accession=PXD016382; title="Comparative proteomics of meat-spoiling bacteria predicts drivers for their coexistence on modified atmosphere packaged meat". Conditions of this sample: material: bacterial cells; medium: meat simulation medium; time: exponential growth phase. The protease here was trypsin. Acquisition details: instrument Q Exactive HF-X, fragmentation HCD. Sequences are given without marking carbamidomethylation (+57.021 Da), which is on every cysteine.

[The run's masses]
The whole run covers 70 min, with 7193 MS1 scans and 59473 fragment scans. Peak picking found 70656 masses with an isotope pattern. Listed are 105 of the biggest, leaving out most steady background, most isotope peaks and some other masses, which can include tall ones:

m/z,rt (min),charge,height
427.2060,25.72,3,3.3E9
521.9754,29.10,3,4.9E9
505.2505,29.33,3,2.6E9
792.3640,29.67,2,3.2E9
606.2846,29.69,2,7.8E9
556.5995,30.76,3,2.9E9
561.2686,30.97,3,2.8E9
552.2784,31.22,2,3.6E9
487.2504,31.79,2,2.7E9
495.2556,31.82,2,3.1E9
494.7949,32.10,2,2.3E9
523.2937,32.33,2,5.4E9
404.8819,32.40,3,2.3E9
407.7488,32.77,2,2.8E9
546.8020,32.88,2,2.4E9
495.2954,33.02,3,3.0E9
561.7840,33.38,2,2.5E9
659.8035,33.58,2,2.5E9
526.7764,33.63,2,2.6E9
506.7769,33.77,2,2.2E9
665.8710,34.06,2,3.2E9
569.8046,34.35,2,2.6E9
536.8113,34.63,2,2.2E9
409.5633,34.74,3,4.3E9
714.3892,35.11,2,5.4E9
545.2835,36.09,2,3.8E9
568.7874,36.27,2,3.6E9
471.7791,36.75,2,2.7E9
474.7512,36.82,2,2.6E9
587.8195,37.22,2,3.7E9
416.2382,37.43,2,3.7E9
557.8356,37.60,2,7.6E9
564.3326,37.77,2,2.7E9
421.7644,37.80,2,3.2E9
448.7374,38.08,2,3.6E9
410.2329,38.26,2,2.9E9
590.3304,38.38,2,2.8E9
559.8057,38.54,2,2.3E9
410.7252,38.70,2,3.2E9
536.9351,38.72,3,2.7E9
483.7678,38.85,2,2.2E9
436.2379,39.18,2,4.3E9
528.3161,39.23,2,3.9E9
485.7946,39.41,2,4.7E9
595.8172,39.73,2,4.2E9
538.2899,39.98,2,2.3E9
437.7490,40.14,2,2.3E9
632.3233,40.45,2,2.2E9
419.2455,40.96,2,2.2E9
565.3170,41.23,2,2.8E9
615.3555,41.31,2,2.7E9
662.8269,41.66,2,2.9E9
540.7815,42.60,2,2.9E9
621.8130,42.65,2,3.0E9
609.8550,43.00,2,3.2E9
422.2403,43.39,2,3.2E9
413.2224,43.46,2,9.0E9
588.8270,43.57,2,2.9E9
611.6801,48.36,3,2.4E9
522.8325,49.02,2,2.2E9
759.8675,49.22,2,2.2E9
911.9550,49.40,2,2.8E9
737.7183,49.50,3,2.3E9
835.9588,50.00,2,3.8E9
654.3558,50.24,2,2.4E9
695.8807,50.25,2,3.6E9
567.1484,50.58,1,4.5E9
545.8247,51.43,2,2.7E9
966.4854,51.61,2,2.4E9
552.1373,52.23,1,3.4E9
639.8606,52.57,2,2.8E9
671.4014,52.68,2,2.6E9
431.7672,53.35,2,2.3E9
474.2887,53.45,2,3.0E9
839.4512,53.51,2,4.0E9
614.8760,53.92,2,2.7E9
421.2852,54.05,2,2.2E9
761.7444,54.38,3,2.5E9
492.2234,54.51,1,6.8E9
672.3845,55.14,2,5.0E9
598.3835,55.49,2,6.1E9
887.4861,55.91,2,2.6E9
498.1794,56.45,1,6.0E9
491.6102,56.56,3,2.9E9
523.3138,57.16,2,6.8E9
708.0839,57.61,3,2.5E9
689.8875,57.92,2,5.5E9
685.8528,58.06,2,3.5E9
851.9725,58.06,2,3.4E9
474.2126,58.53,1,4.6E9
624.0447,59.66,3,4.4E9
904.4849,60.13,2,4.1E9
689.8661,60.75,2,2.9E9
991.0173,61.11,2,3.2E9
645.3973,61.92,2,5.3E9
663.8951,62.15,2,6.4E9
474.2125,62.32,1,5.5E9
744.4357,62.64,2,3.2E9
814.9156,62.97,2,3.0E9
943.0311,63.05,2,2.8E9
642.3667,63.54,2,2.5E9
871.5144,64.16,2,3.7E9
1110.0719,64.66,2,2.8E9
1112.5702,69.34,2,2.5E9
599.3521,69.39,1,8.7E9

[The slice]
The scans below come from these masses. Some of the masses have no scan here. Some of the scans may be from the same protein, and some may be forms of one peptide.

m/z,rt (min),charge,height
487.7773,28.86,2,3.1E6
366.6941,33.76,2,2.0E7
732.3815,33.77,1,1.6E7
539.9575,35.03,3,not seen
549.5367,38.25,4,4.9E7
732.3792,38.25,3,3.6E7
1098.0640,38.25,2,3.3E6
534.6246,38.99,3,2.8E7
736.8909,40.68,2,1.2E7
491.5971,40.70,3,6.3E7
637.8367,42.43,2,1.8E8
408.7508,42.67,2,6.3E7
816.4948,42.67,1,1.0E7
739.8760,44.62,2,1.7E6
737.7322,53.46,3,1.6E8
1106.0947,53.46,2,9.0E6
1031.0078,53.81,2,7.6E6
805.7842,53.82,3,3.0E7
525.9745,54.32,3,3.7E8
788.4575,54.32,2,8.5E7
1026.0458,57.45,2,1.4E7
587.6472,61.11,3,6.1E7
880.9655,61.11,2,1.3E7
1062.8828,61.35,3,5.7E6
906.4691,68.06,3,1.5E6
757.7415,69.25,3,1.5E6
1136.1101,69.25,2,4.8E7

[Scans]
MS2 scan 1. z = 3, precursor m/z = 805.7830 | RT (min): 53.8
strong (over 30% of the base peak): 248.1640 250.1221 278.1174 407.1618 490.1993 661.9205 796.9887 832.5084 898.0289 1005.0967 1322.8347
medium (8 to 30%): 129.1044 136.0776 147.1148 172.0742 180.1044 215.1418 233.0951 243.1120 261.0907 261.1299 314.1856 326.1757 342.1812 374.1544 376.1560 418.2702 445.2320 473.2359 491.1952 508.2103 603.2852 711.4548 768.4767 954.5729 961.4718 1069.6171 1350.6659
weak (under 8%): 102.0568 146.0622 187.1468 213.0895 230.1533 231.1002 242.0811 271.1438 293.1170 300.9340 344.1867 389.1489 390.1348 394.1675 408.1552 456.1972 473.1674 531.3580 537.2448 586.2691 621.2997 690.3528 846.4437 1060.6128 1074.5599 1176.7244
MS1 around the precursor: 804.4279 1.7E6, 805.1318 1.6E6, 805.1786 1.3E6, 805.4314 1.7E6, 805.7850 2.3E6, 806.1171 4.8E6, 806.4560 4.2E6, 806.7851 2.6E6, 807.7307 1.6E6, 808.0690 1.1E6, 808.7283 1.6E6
Explained peaks: [(102.06, "Imm-E"), (129.10, "y1-H2O"), (136.08, "Imm-Y"), (147.11, "y1"), (172.07, "int(GN)"), (187.15, "int(TI-CO)"), (213.09, "int(ET-H2O)"), (215.14, "int(TI)"), (230.15, "y2-H2O"), (231.10, "int(ET)"), (243.11, "int(AGN)"), (248.16, "y2"), (250.12, "a2"), (261.09, "b2-NH3"), (271.14, "int(GNV)"), (278.12, "b2"), (293.12, "int(YE)"), (326.18, "int(ETI-H2O)"), (342.18, "int(AGNV)"), (344.19, "int(ETI)"), (374.15, "int(MAGN)"), (376.16, "int(YET-H2O)"), (389.15, "b3-H2O"), (390.13, "b3-NH3"), (394.17, "int(YET)"), (407.16, "b3"), (418.27, "y4"), (490.20, "b4-H2O"), (508.21, "b4"), (531.36, "y5"), (603.29, "b5-H2O"), (621.30, "b5"), (661.92, "y13^2"), (711.45, "y14^2"), (768.48, "y15^2"), (796.99, "y16^2"), (832.51, "y17^2"), (898.03, "y18^2"), (954.57, "y19^2"), (1005.10, "y20^2"), (1060.61, "y21-H2O^2"), (1069.62, "y21^2"), (1322.83, "y13")]
Likeliest peptide: NYETIMAGNVPATGRPVLLGITK
Conf.: secure, 99%
Also possible: none in contention

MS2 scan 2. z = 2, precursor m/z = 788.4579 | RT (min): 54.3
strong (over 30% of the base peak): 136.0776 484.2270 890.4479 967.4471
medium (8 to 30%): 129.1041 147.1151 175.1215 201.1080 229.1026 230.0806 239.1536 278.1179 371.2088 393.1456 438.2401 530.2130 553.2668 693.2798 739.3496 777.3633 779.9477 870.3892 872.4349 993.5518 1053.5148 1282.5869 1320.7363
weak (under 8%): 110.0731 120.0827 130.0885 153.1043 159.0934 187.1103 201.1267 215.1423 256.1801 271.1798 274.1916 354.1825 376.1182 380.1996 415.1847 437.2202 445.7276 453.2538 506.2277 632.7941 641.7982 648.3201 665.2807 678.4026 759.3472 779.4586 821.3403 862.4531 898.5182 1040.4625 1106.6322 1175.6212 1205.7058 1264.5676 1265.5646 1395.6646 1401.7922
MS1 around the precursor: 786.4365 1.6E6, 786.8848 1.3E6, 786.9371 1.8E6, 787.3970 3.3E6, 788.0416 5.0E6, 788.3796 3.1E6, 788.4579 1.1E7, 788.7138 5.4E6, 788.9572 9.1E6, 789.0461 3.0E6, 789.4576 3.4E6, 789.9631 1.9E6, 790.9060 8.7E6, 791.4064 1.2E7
Explained peaks: [(136.08, "Imm-Y"), (175.12, "y1"), (239.15, "b2-NH3"), (256.18, "b2"), (271.18, "y2-NH3"), (354.18, "b3-NH3"), (371.21, "b3"), (453.25, "b4-NH3"), (506.23, "int(VENY)"), (678.40, "y5"), (779.46, "prec-H2O^2"), (779.95, "prec-NH3^2"), (898.52, "b8"), (993.55, "y8"), (1106.63, "y9"), (1175.62, "b10"), (1205.71, "y10"), (1320.74, "y11"), (1401.79, "b12")]
Likeliest peptide: VRDVLSVENYLLR
Conf.: secure, 99%
Also possible: none in contention
Likely co-fragmented peptide: EIHGPNELYNDIPMWDYQK (3+), giving y1 147.12, b3 380.20, b4 437.22, y3 438.24, y4 553.27, b6 648.32, y5 739.35, b7 777.36, y6 870.39, b8 890.45, y7 967.45, b9 1053.51, b11 1282.59, b12 1395.66

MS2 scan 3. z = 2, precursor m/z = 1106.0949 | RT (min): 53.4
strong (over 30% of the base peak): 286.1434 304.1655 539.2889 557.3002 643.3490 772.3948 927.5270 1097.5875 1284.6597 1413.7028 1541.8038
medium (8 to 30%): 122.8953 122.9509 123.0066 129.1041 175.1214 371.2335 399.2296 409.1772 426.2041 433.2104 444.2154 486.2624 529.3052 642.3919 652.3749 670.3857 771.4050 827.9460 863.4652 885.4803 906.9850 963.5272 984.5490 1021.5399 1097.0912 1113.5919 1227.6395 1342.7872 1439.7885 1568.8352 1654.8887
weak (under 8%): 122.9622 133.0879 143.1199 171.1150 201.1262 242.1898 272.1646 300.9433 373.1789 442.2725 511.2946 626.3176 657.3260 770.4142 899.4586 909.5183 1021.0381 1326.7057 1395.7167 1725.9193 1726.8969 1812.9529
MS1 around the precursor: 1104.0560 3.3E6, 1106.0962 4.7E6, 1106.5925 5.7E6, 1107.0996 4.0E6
Explained peaks: [(143.12, "a2"), (171.12, "b2"), (175.12, "y1"), (201.13, "int(IS)"), (242.19, "int(IK)"), (272.16, "int(ISA)"), (286.14, "b3"), (304.17, "y2"), (371.23, "a4"), (399.23, "b4"), (433.21, "y3"), (442.27, "int(AIKE)"), (486.26, "b5"), (529.31, "a6"), (539.29, "b6-H2O"), (557.30, "b6"), (626.32, "y5-NH3"), (642.39, "a7"), (643.35, "y5"), (652.37, "b7-H2O"), (670.39, "b7"), (771.41, "y13^2"), (772.39, "y6"), (827.95, "y14^2"), (863.47, "y15^2"), (885.48, "y7"), (906.99, "y16^2"), (909.52, "b9-H2O"), (927.53, "b9"), (963.53, "y17^2"), (984.55, "b10"), (1021.04, "y18^2"), (1021.54, "y18^2 M+1"), (1097.09, "prec-H2O^2"), (1097.59, "prec-NH3^2"), (1113.59, "y9"), (1227.64, "b12"), (1284.66, "y11"), (1326.71, "b13"), (1413.70, "y12"), (1439.79, "b14"), (1541.80, "y13"), (1568.84, "b15"), (1654.89, "y14"), (1725.92, "y15"), (1812.95, "y16")]
Likeliest peptide: GLDISAIKEGNEVIEPLEER
Conf.: secure, 99%
Also possible: none in contention

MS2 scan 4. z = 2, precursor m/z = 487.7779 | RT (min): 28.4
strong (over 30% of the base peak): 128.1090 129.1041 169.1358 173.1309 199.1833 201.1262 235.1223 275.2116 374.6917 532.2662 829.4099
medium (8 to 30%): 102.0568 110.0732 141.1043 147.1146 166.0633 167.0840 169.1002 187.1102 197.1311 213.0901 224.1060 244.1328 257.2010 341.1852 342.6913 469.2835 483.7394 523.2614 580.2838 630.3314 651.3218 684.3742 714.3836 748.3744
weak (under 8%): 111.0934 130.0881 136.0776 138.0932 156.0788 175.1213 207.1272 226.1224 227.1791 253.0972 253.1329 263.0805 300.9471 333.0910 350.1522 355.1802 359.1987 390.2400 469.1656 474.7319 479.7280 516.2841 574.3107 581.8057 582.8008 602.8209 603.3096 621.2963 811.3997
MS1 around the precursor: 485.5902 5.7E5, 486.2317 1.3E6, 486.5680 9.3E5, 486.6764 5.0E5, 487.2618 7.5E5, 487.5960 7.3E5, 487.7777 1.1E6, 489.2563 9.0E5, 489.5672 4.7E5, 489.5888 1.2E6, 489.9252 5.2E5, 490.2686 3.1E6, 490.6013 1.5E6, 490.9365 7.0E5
Explained peaks: [(129.10, "y1-H2O"), (130.09, "y1-NH3"), (147.11, "y1"), (199.18, "a2"), (201.13, "y2-NH3"), (227.18, "b2"), (342.69, "y8-CH4SO^2"), (374.69, "y8^2"), (516.28, "y6-CH4SO"), (523.26, "y5"), (580.28, "y6"), (651.32, "y7"), (684.37, "y8-CH4SO"), (748.37, "y8")]
Likeliest peptide: IIPAGTGM(ox)AK
Conf.: secure, 99%
Also possible: none in contention

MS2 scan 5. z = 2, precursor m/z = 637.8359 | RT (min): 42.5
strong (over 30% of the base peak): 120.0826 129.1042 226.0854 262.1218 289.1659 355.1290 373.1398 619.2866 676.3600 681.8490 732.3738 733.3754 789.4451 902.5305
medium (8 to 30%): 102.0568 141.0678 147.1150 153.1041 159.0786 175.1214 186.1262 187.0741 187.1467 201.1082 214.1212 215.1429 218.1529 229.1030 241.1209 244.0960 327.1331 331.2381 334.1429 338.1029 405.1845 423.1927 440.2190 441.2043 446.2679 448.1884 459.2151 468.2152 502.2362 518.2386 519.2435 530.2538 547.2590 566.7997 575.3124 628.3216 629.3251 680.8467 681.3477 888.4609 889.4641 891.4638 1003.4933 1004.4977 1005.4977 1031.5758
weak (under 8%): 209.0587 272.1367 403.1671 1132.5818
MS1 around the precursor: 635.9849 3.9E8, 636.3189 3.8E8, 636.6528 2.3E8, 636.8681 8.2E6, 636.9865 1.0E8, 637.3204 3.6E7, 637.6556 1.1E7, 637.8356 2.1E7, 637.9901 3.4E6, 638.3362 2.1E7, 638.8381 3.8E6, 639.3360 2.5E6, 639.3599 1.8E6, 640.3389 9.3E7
Explained peaks: [(102.06, "a1"), (129.10, "y1-H2O"), (147.12, "y1"), (218.15, "y2"), (226.09, "b2-H2O"), (244.10, "b2"), (331.24, "y3"), (355.13, "b3-H2O"), (373.14, "b3"), (446.27, "y4"), (459.22, "int(ITED)"), (468.22, "b4-H2O"), (575.31, "y5"), (629.33, "prec-NH3^2"), (676.36, "y6"), (789.45, "y7"), (902.53, "y8"), (1031.58, "y9")]
Likeliest peptide: ENEIITEDLAK
Conf.: secure, 99%
Also possible: none in contention

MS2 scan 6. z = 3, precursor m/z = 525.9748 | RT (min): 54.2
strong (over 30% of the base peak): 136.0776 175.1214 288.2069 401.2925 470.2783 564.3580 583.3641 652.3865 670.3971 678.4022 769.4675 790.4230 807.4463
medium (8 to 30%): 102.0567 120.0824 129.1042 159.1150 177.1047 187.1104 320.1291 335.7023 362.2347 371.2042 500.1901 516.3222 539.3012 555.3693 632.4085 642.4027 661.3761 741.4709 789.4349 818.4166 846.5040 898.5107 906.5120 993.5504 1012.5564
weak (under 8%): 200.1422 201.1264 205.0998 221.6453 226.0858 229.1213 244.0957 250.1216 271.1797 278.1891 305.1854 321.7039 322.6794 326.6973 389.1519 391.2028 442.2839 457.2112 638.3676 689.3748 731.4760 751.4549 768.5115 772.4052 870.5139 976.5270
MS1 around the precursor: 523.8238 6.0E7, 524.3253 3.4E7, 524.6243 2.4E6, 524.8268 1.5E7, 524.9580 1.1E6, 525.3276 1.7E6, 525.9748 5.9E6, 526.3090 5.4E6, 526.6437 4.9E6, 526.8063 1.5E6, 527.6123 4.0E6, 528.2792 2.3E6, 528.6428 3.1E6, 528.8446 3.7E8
The same neutral mass as scan 2, in a different charge state and at about the same time. The peaks in common include scan 2's b8, y1, y5 and y8.
Explained peaks: [(102.06, "Imm-E"), (120.08, "b2-NH3^2"), (136.08, "Imm-Y"), (159.12, "int(SV-CO)"), (175.12, "y1"), (177.10, "b3-H2O^2"), (187.11, "int(SV)"), (201.13, "int(LS)"), (226.09, "int(EN-H2O)"), (229.12, "int(VE)"), (244.10, "int(EN)"), (271.18, "y2-NH3"), (288.21, "y2"), (326.70, "b6-H2O^2"), (335.70, "b6^2"), (391.20, "int(NYL)"), (401.29, "y3"), (442.28, "a4"), (470.28, "b4"), (555.37, "a5"), (564.36, "y4"), (583.36, "b5"), (642.40, "a6"), (652.39, "b6-H2O"), (661.38, "y5-NH3"), (670.40, "b6"), (678.40, "y5"), (741.47, "a7"), (751.45, "b7-H2O"), (769.47, "b7"), (789.43, "y6-H2O"), (790.42, "y6-NH3"), (807.45, "y6"), (870.51, "a8"), (898.51, "b8"), (906.51, "y7"), (976.53, "y8-NH3"), (993.55, "y8"), (1012.56, "b9")]
Likeliest peptide: VRDVLSVENYLLR
Conf.: secure, 99%
Also possible: none in contention

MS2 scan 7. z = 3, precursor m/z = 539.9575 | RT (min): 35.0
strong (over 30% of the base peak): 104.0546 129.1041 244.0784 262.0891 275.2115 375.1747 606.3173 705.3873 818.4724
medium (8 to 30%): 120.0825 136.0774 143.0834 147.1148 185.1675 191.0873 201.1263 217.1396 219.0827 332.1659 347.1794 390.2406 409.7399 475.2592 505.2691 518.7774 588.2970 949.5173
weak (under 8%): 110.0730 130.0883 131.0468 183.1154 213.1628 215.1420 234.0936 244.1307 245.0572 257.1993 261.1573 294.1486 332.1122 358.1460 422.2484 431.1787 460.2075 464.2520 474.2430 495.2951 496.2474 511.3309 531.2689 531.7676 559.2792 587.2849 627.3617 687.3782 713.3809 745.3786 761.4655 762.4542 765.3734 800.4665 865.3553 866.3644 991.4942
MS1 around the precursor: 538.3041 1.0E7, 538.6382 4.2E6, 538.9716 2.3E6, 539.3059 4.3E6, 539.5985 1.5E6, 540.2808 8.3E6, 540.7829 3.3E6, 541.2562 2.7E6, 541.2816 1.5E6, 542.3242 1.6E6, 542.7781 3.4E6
Explained peaks: no assignments
Likeliest peptide: no confident match

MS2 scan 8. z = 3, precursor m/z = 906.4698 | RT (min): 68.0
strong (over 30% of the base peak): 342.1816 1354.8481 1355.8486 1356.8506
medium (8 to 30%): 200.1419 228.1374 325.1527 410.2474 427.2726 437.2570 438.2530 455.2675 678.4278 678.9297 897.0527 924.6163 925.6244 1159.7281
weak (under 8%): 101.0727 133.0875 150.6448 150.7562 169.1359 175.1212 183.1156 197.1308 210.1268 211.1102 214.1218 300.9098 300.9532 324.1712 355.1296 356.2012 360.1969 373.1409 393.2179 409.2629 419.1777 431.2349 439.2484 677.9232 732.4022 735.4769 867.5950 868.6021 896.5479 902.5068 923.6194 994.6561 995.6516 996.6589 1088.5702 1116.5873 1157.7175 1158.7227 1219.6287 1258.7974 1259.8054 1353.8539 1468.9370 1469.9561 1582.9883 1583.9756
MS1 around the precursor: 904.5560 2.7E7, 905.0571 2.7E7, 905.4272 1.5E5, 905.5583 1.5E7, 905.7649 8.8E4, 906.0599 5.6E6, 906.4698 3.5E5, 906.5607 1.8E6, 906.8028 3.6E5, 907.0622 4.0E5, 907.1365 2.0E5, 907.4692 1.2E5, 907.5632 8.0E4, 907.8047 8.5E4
Explained peaks: [(175.12, "y1"), (355.13, "b3-H2O"), (373.14, "b3"), (732.40, "y6"), (902.51, "y8"), (1088.57, "y10"), (1116.59, "y20^2"), (1219.63, "y11")]
Likeliest peptide: ENEIITEDLAKEIMDAGIEEVSIR
Conf.: probable, 90%
Also possible: none in contention

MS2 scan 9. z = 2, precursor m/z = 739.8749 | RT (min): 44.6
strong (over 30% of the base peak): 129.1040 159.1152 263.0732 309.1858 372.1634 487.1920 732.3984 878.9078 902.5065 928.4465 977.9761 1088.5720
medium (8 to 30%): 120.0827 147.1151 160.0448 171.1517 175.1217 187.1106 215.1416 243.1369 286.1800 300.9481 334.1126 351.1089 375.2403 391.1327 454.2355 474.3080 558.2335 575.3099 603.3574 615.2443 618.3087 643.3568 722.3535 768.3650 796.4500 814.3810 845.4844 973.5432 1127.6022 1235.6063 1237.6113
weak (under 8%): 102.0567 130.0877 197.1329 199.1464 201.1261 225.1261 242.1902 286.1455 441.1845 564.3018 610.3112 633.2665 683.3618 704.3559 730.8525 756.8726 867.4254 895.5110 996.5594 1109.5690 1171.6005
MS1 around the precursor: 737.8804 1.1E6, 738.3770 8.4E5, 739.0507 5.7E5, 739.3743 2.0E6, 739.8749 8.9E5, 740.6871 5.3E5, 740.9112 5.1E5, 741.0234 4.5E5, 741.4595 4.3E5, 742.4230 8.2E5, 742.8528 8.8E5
Explained peaks: [(102.06, "a1"), (159.12, "int(VS-CO)"), (175.12, "y1"), (187.11, "int(VS)"), (201.13, "int(SI)"), (215.14, "a2"), (225.13, "b2-H2O"), (243.14, "b2"), (263.07, "int(M(ox)D)"), (334.11, "int(M(ox)DA)"), (372.16, "b3-H2O"), (375.24, "y3"), (391.13, "int(M(ox)DAG)"), (474.31, "y4"), (487.19, "b4-H2O"), (558.23, "b5-H2O"), (603.36, "y5"), (618.31, "y11^2"), (633.27, "b6"), (732.40, "y6"), (845.48, "y7"), (902.51, "y8"), (973.54, "y9"), (1088.57, "y10"), (1235.61, "y11")]
Likeliest peptide: EIM(ox)DAGIEEVSIR selected as M+1
Conf.: secure, 99%
Also possible: none in contention

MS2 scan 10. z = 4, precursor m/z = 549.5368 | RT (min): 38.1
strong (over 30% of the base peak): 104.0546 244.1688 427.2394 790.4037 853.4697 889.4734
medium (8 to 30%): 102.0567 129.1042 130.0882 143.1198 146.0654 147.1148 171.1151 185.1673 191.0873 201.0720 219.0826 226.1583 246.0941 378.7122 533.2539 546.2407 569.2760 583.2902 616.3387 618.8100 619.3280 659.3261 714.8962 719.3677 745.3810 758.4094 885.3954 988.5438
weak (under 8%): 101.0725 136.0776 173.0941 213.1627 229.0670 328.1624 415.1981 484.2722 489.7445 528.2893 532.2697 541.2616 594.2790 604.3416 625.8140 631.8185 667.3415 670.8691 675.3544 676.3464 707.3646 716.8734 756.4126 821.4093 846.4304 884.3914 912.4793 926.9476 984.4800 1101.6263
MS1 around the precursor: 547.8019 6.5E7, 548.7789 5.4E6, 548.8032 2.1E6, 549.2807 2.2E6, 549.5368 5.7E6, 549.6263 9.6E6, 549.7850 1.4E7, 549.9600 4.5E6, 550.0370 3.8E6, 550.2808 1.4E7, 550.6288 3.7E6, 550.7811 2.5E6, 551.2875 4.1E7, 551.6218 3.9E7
Explained peaks: [(102.06, "Imm-E"), (129.10, "y1-H2O"), (130.09, "y1-NH3"), (143.12, "a2"), (147.11, "y1"), (171.12, "b2"), (226.16, "y2-H2O"), (244.17, "y2"), (583.29, "b11^2"), (616.34, "y6"), (618.81, "b12^2"), (675.35, "b13^2"), (716.87, "b14-H2O^2"), (745.38, "y7"), (790.40, "b15^2"), (846.43, "y8")]
Likeliest peptide: VAEGDTIHRGEALTEGSIDPK
Conf.: probable, 90%
Also possible: none in contention
Likely co-fragmented peptide: MSAQQIVVADEEKAK (3+), giving b2 219.08, b5 546.24, y5 604.34, b6 659.33, y6 719.37, y8 889.47, y9 988.54, y10 1101.63

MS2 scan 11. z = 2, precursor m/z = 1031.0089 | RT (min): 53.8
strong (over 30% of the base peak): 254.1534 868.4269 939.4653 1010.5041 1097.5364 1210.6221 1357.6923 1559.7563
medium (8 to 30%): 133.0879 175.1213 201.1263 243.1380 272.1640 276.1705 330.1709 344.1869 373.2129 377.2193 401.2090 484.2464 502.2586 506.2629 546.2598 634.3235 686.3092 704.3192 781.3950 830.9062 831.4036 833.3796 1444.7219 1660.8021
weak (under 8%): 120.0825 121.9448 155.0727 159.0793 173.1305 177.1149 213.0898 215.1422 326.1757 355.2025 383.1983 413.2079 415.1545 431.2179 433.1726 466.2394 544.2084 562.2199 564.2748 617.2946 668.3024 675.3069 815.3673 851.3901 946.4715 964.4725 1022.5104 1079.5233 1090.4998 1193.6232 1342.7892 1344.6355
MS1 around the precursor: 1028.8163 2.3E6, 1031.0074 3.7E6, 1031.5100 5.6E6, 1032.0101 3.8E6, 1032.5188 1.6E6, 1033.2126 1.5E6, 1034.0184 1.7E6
Explained peaks: [(120.08, "Imm-F"), (159.08, "b2"), (173.13, "int(SL-CO)"), (175.12, "y1"), (201.13, "int(SL)"), (215.14, "int(LE-CO)"), (243.14, "int(LE)"), (254.15, "b3-H2O"), (272.16, "b3"), (276.17, "y2"), (326.18, "int(LET-H2O)"), (330.17, "int(SLE)"), (344.19, "int(LET)"), (373.21, "a4"), (377.22, "y3"), (383.20, "b4-H2O"), (401.21, "b4"), (431.22, "int(SLET)"), (484.25, "b5-H2O"), (502.26, "b5"), (506.26, "y4"), (617.29, "y5-NH3"), (634.32, "y5"), (686.31, "b7-H2O"), (704.32, "b7"), (781.40, "y6"), (830.91, "y15^2"), (831.40, "y15^2 M+1"), (833.38, "b8-H2O"), (851.39, "b8"), (868.43, "y7"), (939.47, "y8"), (946.47, "b9-H2O"), (964.47, "b9"), (1010.50, "y9"), (1079.52, "y10-H2O"), (1097.54, "y10"), (1210.62, "y11"), (1357.69, "y12"), (1444.72, "y13"), (1559.76, "y14"), (1660.80, "y15")]
Likeliest peptide: ASLETN(deam)SFLSAASFQETTR
Conf.: secure, 99%
Also possible: none in contention

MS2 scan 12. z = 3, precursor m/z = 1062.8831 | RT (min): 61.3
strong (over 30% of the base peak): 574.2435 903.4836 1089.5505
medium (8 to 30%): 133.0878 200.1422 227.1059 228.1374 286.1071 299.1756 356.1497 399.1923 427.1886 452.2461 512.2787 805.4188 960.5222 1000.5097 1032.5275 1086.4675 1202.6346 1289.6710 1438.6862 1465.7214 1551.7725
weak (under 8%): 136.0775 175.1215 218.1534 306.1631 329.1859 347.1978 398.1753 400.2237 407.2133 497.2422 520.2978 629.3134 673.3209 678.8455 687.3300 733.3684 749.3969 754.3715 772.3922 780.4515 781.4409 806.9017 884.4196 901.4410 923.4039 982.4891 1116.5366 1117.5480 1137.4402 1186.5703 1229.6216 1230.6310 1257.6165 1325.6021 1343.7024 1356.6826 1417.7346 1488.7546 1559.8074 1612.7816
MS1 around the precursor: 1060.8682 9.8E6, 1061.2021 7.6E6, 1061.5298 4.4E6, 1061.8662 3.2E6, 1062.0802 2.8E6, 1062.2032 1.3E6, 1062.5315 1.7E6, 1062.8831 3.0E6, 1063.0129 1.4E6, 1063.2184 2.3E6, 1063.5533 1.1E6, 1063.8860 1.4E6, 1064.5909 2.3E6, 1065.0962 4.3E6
Explained peaks: [(175.12, "y1"), (200.14, "a2"), (227.11, "int(EP)"), (228.14, "b2"), (299.18, "b3"), (306.16, "y2"), (329.19, "int(QSI)"), (400.22, "b4"), (407.21, "y3"), (452.25, "y8^2"), (520.30, "y4"), (673.32, "b7"), (772.39, "b8"), (884.42, "b9-NH3"), (901.44, "b9"), (903.48, "y8"), (982.49, "b10-H2O"), (1000.51, "b10"), (1032.53, "y9"), (1089.55, "y10"), (1186.57, "b12"), (1202.63, "y11"), (1257.62, "b13"), (1289.67, "y12"), (1356.68, "b14"), (1417.73, "y13"), (1488.75, "y14"), (1559.81, "y15")]
Likeliest peptide: NLATGSEVEVGEAVGTIAAQSIGEPGTQLTMR
Conf.: secure, 99%
Also possible: none in contention
Likely co-fragmented peptide: YAYVVALLLNQNDQAVEAK (2+), giving y2 218.15, y3 347.20, b3 398.18, b4 497.24, y10 1116.54, y11 1229.62

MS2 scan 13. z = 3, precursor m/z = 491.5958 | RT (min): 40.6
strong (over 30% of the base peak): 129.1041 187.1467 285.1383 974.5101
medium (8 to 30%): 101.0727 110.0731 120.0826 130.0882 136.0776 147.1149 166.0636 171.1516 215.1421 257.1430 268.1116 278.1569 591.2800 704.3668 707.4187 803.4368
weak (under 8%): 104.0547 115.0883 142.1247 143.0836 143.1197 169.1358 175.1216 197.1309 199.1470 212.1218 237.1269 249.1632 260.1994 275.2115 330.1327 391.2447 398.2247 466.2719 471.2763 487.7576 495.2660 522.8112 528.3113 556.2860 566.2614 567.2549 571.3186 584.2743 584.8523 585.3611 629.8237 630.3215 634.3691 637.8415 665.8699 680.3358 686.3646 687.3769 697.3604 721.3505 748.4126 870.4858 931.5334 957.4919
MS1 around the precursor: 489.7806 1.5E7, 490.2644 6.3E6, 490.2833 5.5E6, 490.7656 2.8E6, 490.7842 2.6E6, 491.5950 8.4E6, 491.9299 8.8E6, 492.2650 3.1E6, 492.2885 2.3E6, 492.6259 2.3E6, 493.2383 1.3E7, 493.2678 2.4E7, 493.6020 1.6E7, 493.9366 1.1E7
Explained peaks: [(104.05, "Imm-M"), (110.07, "Imm-H"), (120.08, "Imm-F"), (129.10, "y1-H2O"), (130.09, "y1-NH3"), (147.11, "y1"), (187.15, "a2"), (197.13, "b2-H2O"), (215.14, "b2"), (278.16, "y2"), (391.24, "y3"), (398.22, "int(IFH)"), (487.76, "y9^2"), (556.29, "y10^2"), (584.27, "int(PENGSV)"), (629.82, "y11^2"), (630.32, "y11^2 M+1"), (634.37, "y6"), (686.36, "y12^2"), (748.41, "y7"), (957.49, "y9-NH3"), (974.51, "y9")]
Likeliest peptide: TIFHPENGSVIMK
Conf.: secure, 99%
Also possible: none in contention
Likely co-fragmented peptide: VVDDLKVIGETER (3+), giving y1 175.12, b2 199.15, y5 591.28, y6 704.37, y7 803.44, y8 931.53

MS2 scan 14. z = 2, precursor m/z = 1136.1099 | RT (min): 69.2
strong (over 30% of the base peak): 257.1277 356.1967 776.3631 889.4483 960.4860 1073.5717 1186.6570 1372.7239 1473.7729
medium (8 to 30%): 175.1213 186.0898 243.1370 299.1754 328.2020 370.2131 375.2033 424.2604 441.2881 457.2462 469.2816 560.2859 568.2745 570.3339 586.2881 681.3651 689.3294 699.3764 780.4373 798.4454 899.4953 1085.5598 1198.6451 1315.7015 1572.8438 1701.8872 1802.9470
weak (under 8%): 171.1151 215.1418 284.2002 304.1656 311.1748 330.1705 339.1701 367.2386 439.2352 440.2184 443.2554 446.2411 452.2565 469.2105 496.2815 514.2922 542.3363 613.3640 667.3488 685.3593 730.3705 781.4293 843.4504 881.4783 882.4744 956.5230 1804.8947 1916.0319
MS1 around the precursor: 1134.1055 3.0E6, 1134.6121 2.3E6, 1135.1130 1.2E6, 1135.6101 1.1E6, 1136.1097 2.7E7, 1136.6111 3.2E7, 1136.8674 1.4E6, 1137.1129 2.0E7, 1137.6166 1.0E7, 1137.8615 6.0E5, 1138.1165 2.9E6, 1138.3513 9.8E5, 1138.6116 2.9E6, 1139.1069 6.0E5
Explained peaks: [(171.12, "int(AV)"), (175.12, "y1"), (186.09, "b2"), (215.14, "int(IT)"), (243.14, "int(EI)"), (257.13, "b3"), (284.20, "int(AVI)"), (299.18, "int(QAV)"), (304.17, "y2"), (328.20, "a4"), (330.17, "int(TEV)"), (339.17, "b4-NH3"), (356.20, "b4"), (375.20, "y3"), (441.29, "a5"), (443.26, "int(VITE)"), (446.24, "y4"), (452.26, "b5-NH3"), (469.28, "b5"), (542.34, "a6"), (560.29, "y5"), (570.33, "b6"), (681.37, "b7-H2O"), (689.33, "y6"), (699.38, "b7"), (776.36, "y7"), (780.44, "b8-H2O"), (798.45, "b8"), (881.48, "b9-H2O"), (882.47, "b9-NH3"), (889.45, "y8"), (899.50, "b9"), (956.52, "b10"), (960.49, "y9"), (1073.57, "y10"), (1085.56, "b11"), (1186.66, "y11"), (1198.65, "b12"), (1315.70, "y12"), (1372.72, "y13"), (1473.77, "y14"), (1572.84, "y15"), (1701.89, "y16"), (1802.95, "y17"), (1916.03, "y18")]
Likeliest peptide: GQAVITEVTGEIIAISENAAER
Conf.: secure, 99%
Also possible: none in contention

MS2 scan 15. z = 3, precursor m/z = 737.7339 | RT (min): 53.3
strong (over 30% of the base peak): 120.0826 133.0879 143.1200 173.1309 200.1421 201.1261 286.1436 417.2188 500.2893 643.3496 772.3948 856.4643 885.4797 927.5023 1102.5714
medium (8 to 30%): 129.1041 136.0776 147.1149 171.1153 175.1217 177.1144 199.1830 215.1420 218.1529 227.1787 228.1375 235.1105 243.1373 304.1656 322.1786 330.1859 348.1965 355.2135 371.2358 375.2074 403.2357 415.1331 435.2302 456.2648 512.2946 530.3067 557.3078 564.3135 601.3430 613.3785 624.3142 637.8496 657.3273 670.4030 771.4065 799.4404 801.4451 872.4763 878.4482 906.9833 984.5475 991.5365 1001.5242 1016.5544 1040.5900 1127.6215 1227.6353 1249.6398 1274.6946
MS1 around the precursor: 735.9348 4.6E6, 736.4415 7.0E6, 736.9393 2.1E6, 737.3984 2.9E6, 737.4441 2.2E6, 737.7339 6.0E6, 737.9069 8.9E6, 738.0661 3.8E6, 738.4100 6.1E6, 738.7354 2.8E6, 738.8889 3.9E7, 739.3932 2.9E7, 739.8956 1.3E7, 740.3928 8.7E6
The same neutral mass as scan 3, in a different charge state and at about the same time. The peaks in common include scan 3's b12, y1, y2, y5, y6, y7, y13^2 and y16^2.
Explained peaks: [(143.12, "a2"), (171.12, "b2"), (175.12, "y1"), (286.14, "b3"), (304.17, "y2"), (322.18, "y5^2"), (371.24, "int(IKE)"), (643.35, "y5"), (771.41, "y13^2"), (772.39, "y6"), (885.48, "y7"), (906.98, "y16^2"), (984.55, "b10"), (1227.64, "b12")]
Likeliest peptide: GLDISAIKEGNEVIEPLEER
Conf.: secure, 99%
Also possible: none in contention
Likely co-fragmented peptide: SIFSIAGEITTHAK (2+), giving y1 147.11, b2 201.13, y2 218.15, b3 348.20, y3 355.21, b4 435.23, y4 456.26, y5 557.31, y7 799.44, y8 856.46, y9 927.50, y10 1040.59, y11 1127.62, y12 1274.69

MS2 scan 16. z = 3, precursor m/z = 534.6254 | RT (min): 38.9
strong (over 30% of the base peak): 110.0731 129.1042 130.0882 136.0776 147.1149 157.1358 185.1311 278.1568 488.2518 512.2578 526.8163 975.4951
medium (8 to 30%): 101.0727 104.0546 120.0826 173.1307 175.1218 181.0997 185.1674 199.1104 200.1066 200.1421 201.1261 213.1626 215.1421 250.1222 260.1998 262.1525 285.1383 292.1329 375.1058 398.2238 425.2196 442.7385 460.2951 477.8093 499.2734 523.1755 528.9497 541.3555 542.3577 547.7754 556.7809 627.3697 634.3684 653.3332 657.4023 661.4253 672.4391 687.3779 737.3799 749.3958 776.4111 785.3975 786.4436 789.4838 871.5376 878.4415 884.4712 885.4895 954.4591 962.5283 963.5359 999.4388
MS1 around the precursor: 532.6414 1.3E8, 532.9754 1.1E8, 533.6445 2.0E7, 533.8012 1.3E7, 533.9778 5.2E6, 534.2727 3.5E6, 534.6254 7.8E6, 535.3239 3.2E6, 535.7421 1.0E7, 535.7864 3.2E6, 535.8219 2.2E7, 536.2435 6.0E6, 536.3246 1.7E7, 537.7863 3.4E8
Compared with scan 13, the neutral mass is about 129.09 Da heavier. Shared peaks include scan 13's y1, y2 and y6.
Explained peaks: [(104.05, "Imm-M"), (110.07, "Imm-H"), (120.08, "Imm-F"), (129.10, "y1-H2O"), (130.09, "y1-NH3"), (147.11, "y1"), (278.16, "y2"), (398.22, "int(IFH)"), (488.25, "y9^2"), (499.27, "int(TIFH)"), (528.95, "prec-NH3^3"), (547.78, "b10-H2O^2"), (556.78, "b10^2"), (627.37, "b5"), (634.37, "y6"), (737.38, "y13^2"), (749.40, "y7"), (878.44, "y8"), (975.50, "y9")]
Likeliest peptide: KTIFHPEN(deam)GSVIMK
Conf.: secure, 99%
Also possible: none in contention

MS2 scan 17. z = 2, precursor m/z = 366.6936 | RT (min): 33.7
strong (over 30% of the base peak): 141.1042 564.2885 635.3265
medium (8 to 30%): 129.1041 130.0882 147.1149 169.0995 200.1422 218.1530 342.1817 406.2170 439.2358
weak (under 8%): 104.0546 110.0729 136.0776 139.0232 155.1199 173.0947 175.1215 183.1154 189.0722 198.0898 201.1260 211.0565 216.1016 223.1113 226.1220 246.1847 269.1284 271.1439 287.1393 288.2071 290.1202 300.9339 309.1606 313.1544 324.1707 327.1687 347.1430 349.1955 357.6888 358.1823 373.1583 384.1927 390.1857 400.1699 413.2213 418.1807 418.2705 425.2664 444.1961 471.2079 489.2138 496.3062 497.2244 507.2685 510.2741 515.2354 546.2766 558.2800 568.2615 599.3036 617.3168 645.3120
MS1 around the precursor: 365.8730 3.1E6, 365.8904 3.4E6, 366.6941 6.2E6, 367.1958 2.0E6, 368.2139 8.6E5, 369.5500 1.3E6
Explained peaks: [(104.05, "Imm-M"), (129.10, "y1-H2O"), (130.09, "y1-NH3"), (141.10, "a2"), (147.11, "y1"), (169.10, "b2"), (189.07, "int(GM)"), (198.09, "int(GTG-H2O)"), (200.14, "y2-H2O"), (201.13, "y2-NH3"), (216.10, "int(GTG)"), (218.15, "y2"), (226.12, "b3"), (287.14, "int(AGTG)"), (290.12, "int(TGM)"), (309.16, "b4-H2O"), (327.17, "b4"), (347.14, "int(GTGM)"), (349.20, "y3"), (357.69, "prec-H2O^2"), (358.18, "prec-NH3^2"), (384.19, "b5"), (406.22, "y4"), (497.22, "b6-H2O"), (507.27, "y5"), (515.24, "b6"), (546.28, "y6-H2O"), (564.29, "y6"), (568.26, "b7-H2O"), (617.32, "y7-H2O"), (635.33, "y7")]
Likeliest peptide: PAGTGMAK
Conf.: secure, 99%
Also possible: none in contention

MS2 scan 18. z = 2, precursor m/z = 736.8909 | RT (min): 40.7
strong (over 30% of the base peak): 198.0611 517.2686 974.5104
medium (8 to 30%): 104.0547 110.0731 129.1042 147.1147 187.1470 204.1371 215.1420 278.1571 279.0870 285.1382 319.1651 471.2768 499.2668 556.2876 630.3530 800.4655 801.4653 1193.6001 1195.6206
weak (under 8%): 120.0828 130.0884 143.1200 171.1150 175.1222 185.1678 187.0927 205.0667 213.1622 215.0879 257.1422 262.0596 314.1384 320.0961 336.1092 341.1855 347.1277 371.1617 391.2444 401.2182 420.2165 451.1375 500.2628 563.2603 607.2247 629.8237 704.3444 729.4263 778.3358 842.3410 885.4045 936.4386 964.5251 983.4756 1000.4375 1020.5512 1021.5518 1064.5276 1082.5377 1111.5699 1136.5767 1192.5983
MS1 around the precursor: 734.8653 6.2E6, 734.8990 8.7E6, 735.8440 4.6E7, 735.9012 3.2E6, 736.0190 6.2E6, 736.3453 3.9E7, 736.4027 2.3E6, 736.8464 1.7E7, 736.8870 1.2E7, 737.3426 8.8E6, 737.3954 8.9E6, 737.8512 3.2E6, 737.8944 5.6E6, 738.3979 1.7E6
Same neutral mass as scan 13, in a different charge state and at about the same time. The peaks in common include scan 13's b2, y1, y2, y3, y9, y10^2 and y11^2.
Explained peaks: [(104.05, "Imm-M"), (110.07, "Imm-H"), (120.08, "Imm-F"), (129.10, "y1-H2O"), (130.09, "y1-NH3"), (147.11, "y1"), (187.15, "a2"), (215.14, "b2"), (278.16, "y2"), (391.24, "y3"), (420.22, "b7^2"), (471.28, "a4"), (499.27, "b4"), (556.29, "y10^2"), (629.82, "y11^2"), (974.51, "y9"), (983.48, "b9"), (1064.53, "b10-H2O"), (1082.54, "b10"), (1111.57, "y10"), (1195.62, "b11")]
Likeliest peptide: TIFHPENGSVIMK
Conf.: secure, 99%
Also possible: none in contention
Likely co-fragmented peptide: MM(ox)GDGYAVIPTDGK (2+), giving y2 204.14, b2 279.09, y3 319.17, b3 336.11, b4 451.14, y5 517.27, y6 630.35, y7 729.43, y8 800.47, y10 1020.55, y12 1192.60

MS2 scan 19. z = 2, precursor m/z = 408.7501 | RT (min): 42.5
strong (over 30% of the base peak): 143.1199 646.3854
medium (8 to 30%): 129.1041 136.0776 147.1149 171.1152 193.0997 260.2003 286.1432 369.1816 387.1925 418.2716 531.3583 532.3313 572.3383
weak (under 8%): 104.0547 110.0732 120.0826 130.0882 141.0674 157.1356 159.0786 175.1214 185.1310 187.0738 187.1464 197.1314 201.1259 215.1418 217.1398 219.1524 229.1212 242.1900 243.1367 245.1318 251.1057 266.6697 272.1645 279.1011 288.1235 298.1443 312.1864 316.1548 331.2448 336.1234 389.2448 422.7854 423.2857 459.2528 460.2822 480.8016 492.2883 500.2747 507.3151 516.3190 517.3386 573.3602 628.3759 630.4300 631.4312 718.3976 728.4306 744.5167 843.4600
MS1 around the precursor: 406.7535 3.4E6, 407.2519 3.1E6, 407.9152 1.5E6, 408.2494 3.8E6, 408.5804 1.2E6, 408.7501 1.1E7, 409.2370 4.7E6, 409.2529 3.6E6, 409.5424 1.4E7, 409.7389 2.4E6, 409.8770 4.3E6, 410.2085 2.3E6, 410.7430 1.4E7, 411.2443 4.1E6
Against scan 3, this peptide measures about 1394.69 Da lighter. The peaks in common include scan 3's b2 and b3. Shifted by that mass: scan 3's y13 to 147.11 (y1 here), y14 to 260.20 (y2 here), y16 to 418.27 (y4 here).
Explained peaks: [(129.10, "y1-H2O"), (130.09, "y1-NH3"), (141.07, "int(SA-H2O)"), (143.12, "a2"), (147.11, "y1"), (157.14, "int(AI-CO)"), (159.08, "int(SA)"), (171.12, "b2"), (185.13, "int(AI)"), (201.13, "y4-NH3^2"), (229.12, "int(LD)"), (242.19, "y2-H2O"), (260.20, "y2"), (272.16, "int(ISA)"), (286.14, "b3"), (298.14, "int(DIS-H2O)"), (316.15, "int(DIS)"), (387.19, "int(DISA)"), (418.27, "y4"), (531.36, "y5"), (628.38, "y6-H2O"), (646.39, "y6")]
Likeliest peptide: GLDISAIK
Conf.: probable, 85%
Also possible: none in contention
Likely co-fragmented peptide: GYYDGVIFHR (3+), giving y1 175.12, y3 459.25, y4 572.34, y6 728.43, y7 843.46

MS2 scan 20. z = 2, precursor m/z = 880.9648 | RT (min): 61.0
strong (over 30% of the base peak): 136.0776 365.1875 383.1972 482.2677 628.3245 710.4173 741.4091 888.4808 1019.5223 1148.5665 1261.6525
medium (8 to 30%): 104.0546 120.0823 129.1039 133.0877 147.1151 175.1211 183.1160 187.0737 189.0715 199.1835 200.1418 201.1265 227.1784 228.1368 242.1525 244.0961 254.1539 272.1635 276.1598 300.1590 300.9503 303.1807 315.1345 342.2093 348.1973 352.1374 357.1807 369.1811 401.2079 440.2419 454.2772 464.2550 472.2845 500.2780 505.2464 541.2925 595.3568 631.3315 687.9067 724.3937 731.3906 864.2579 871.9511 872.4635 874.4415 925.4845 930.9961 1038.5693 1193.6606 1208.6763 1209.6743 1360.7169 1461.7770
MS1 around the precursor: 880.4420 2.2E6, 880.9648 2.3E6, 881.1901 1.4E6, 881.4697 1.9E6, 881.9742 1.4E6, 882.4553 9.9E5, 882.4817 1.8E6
Explained peaks: [(104.05, "Imm-M"), (120.08, "Imm-F"), (175.12, "y1"), (183.12, "int(TV-H2O)"), (187.07, "b2"), (201.13, "int(TV)"), (272.16, "a3"), (300.16, "b3"), (303.18, "y3"), (342.21, "int(VLE)"), (348.20, "int(FIS)"), (383.20, "b4-H2O"), (401.21, "b4"), (440.24, "y4"), (472.28, "a5"), (482.27, "b5-H2O"), (500.28, "b5"), (541.29, "y5"), (595.36, "b6-H2O"), (628.32, "y6"), (631.33, "y11^2"), (724.39, "b7-H2O"), (731.39, "y13^2"), (741.41, "y7"), (888.48, "y8"), (1019.52, "y9"), (1148.57, "y10"), (1261.65, "y11"), (1360.72, "y12"), (1461.78, "y13")]
Likeliest peptide: EGLTVLEMFISTHGAR
Conf.: secure, 99%
Also possible: none in contention

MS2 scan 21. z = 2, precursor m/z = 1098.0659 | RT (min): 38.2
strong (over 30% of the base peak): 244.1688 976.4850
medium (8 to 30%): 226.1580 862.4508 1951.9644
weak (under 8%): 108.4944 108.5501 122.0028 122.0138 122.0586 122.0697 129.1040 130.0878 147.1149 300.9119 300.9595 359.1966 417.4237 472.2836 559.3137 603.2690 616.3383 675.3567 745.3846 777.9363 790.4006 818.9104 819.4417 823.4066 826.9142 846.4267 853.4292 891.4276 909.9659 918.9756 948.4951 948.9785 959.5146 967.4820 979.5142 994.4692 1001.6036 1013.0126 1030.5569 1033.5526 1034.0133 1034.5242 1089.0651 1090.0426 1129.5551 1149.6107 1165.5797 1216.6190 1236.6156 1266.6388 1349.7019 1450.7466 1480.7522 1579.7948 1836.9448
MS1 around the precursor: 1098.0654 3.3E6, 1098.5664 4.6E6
The same neutral mass as scan 10, in a different charge state and at about the same time. The peaks in common include scan 10's b13^2, b15^2, y1, y2, y6, y7 and y8.
Explained peaks: [(129.10, "y1-H2O"), (130.09, "y1-NH3"), (147.11, "y1"), (226.16, "y2-H2O"), (244.17, "y2"), (359.20, "y3"), (472.28, "y4"), (559.31, "y5"), (616.34, "y6"), (675.36, "b13^2"), (745.38, "y7"), (790.40, "b15^2"), (818.91, "b16^2"), (823.41, "b8"), (846.43, "y8"), (853.43, "b17-H2O^2"), (909.97, "b18-H2O^2"), (918.98, "b18^2"), (948.50, "y18^2"), (959.51, "y9"), (967.48, "b19-H2O^2"), (976.49, "b19^2"), (979.51, "b9"), (1013.01, "y19^2"), (1030.56, "y10"), (1089.07, "prec-H2O^2"), (1165.58, "b11"), (1216.62, "y12"), (1236.62, "b12"), (1349.70, "b13"), (1450.75, "b14"), (1579.79, "b15"), (1836.94, "b18"), (1951.96, "b19")]
Likeliest peptide: VAEGDTIHRGEALTEGSIDPK
Conf.: secure, 99%
Also possible: none in contention

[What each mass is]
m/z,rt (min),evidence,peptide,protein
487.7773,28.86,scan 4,IIPAGTGM(ox)AK,rpoC
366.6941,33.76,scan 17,PAGTGMAK,rpoC
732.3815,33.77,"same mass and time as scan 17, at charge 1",PAGTGMAK,rpoC
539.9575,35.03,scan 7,unknown,-
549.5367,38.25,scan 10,VAEGDTIHRGEALTEGSIDPK,rpoC
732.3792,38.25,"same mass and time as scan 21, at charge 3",VAEGDTIHRGEALTEGSIDPK,rpoC
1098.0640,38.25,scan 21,VAEGDTIHRGEALTEGSIDPK,rpoC
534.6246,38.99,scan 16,KTIFHPEN(deam)GSVIMK,rpoC
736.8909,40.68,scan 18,TIFHPENGSVIMK,rpoC
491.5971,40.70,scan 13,TIFHPENGSVIMK,rpoC
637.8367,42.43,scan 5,ENEIITEDLAK,rpoC
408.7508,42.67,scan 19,GLDISAIK,rpoC
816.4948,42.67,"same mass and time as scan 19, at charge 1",GLDISAIK,rpoC
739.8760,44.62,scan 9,EIM(ox)DAGIEEVSIR selected as M+1,rpoC
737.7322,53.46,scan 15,GLDISAIKEGNEVIEPLEER,rpoC
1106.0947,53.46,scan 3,GLDISAIKEGNEVIEPLEER,rpoC
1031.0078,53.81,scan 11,ASLETN(deam)SFLSAASFQETTR,rpoC
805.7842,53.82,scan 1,NYETIMAGNVPATGRPVLLGITK,rpoC
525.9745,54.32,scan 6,VRDVLSVENYLLR,rpoC
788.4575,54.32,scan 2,VRDVLSVENYLLR,rpoC
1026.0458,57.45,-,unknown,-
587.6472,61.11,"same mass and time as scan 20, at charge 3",EGLTVLEMFISTHGAR,rpoC
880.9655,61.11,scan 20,EGLTVLEMFISTHGAR,rpoC
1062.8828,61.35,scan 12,NLATGSEVEVGEAVGTIAAQSIGEPGTQLTMR,rpoC
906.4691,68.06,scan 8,ENEIITEDLAKEIMDAGIEEVSIR,rpoC
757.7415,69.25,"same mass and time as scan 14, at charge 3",GQAVITEVTGEIIAISENAAER,rpoC
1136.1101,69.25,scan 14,GQAVITEVTGEIIAISENAAER,rpoC

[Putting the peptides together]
- Scans 1, 2, 3, 4, 5, 6, 8, 9, 10, 11, 12, 13, 14, 15, 16, 17, 18, 19, 20 and 21: 16 peptides of DNA-directed RNA polymerase subunit beta' (rpoC, A0A2R7ZTM7). These scans cover residues 769-784, 823-842, 850-887, 906-937, 967-988, 1013-1033, 1038-1050, 1104-1145 and 1171-1180 of its 1209 residues.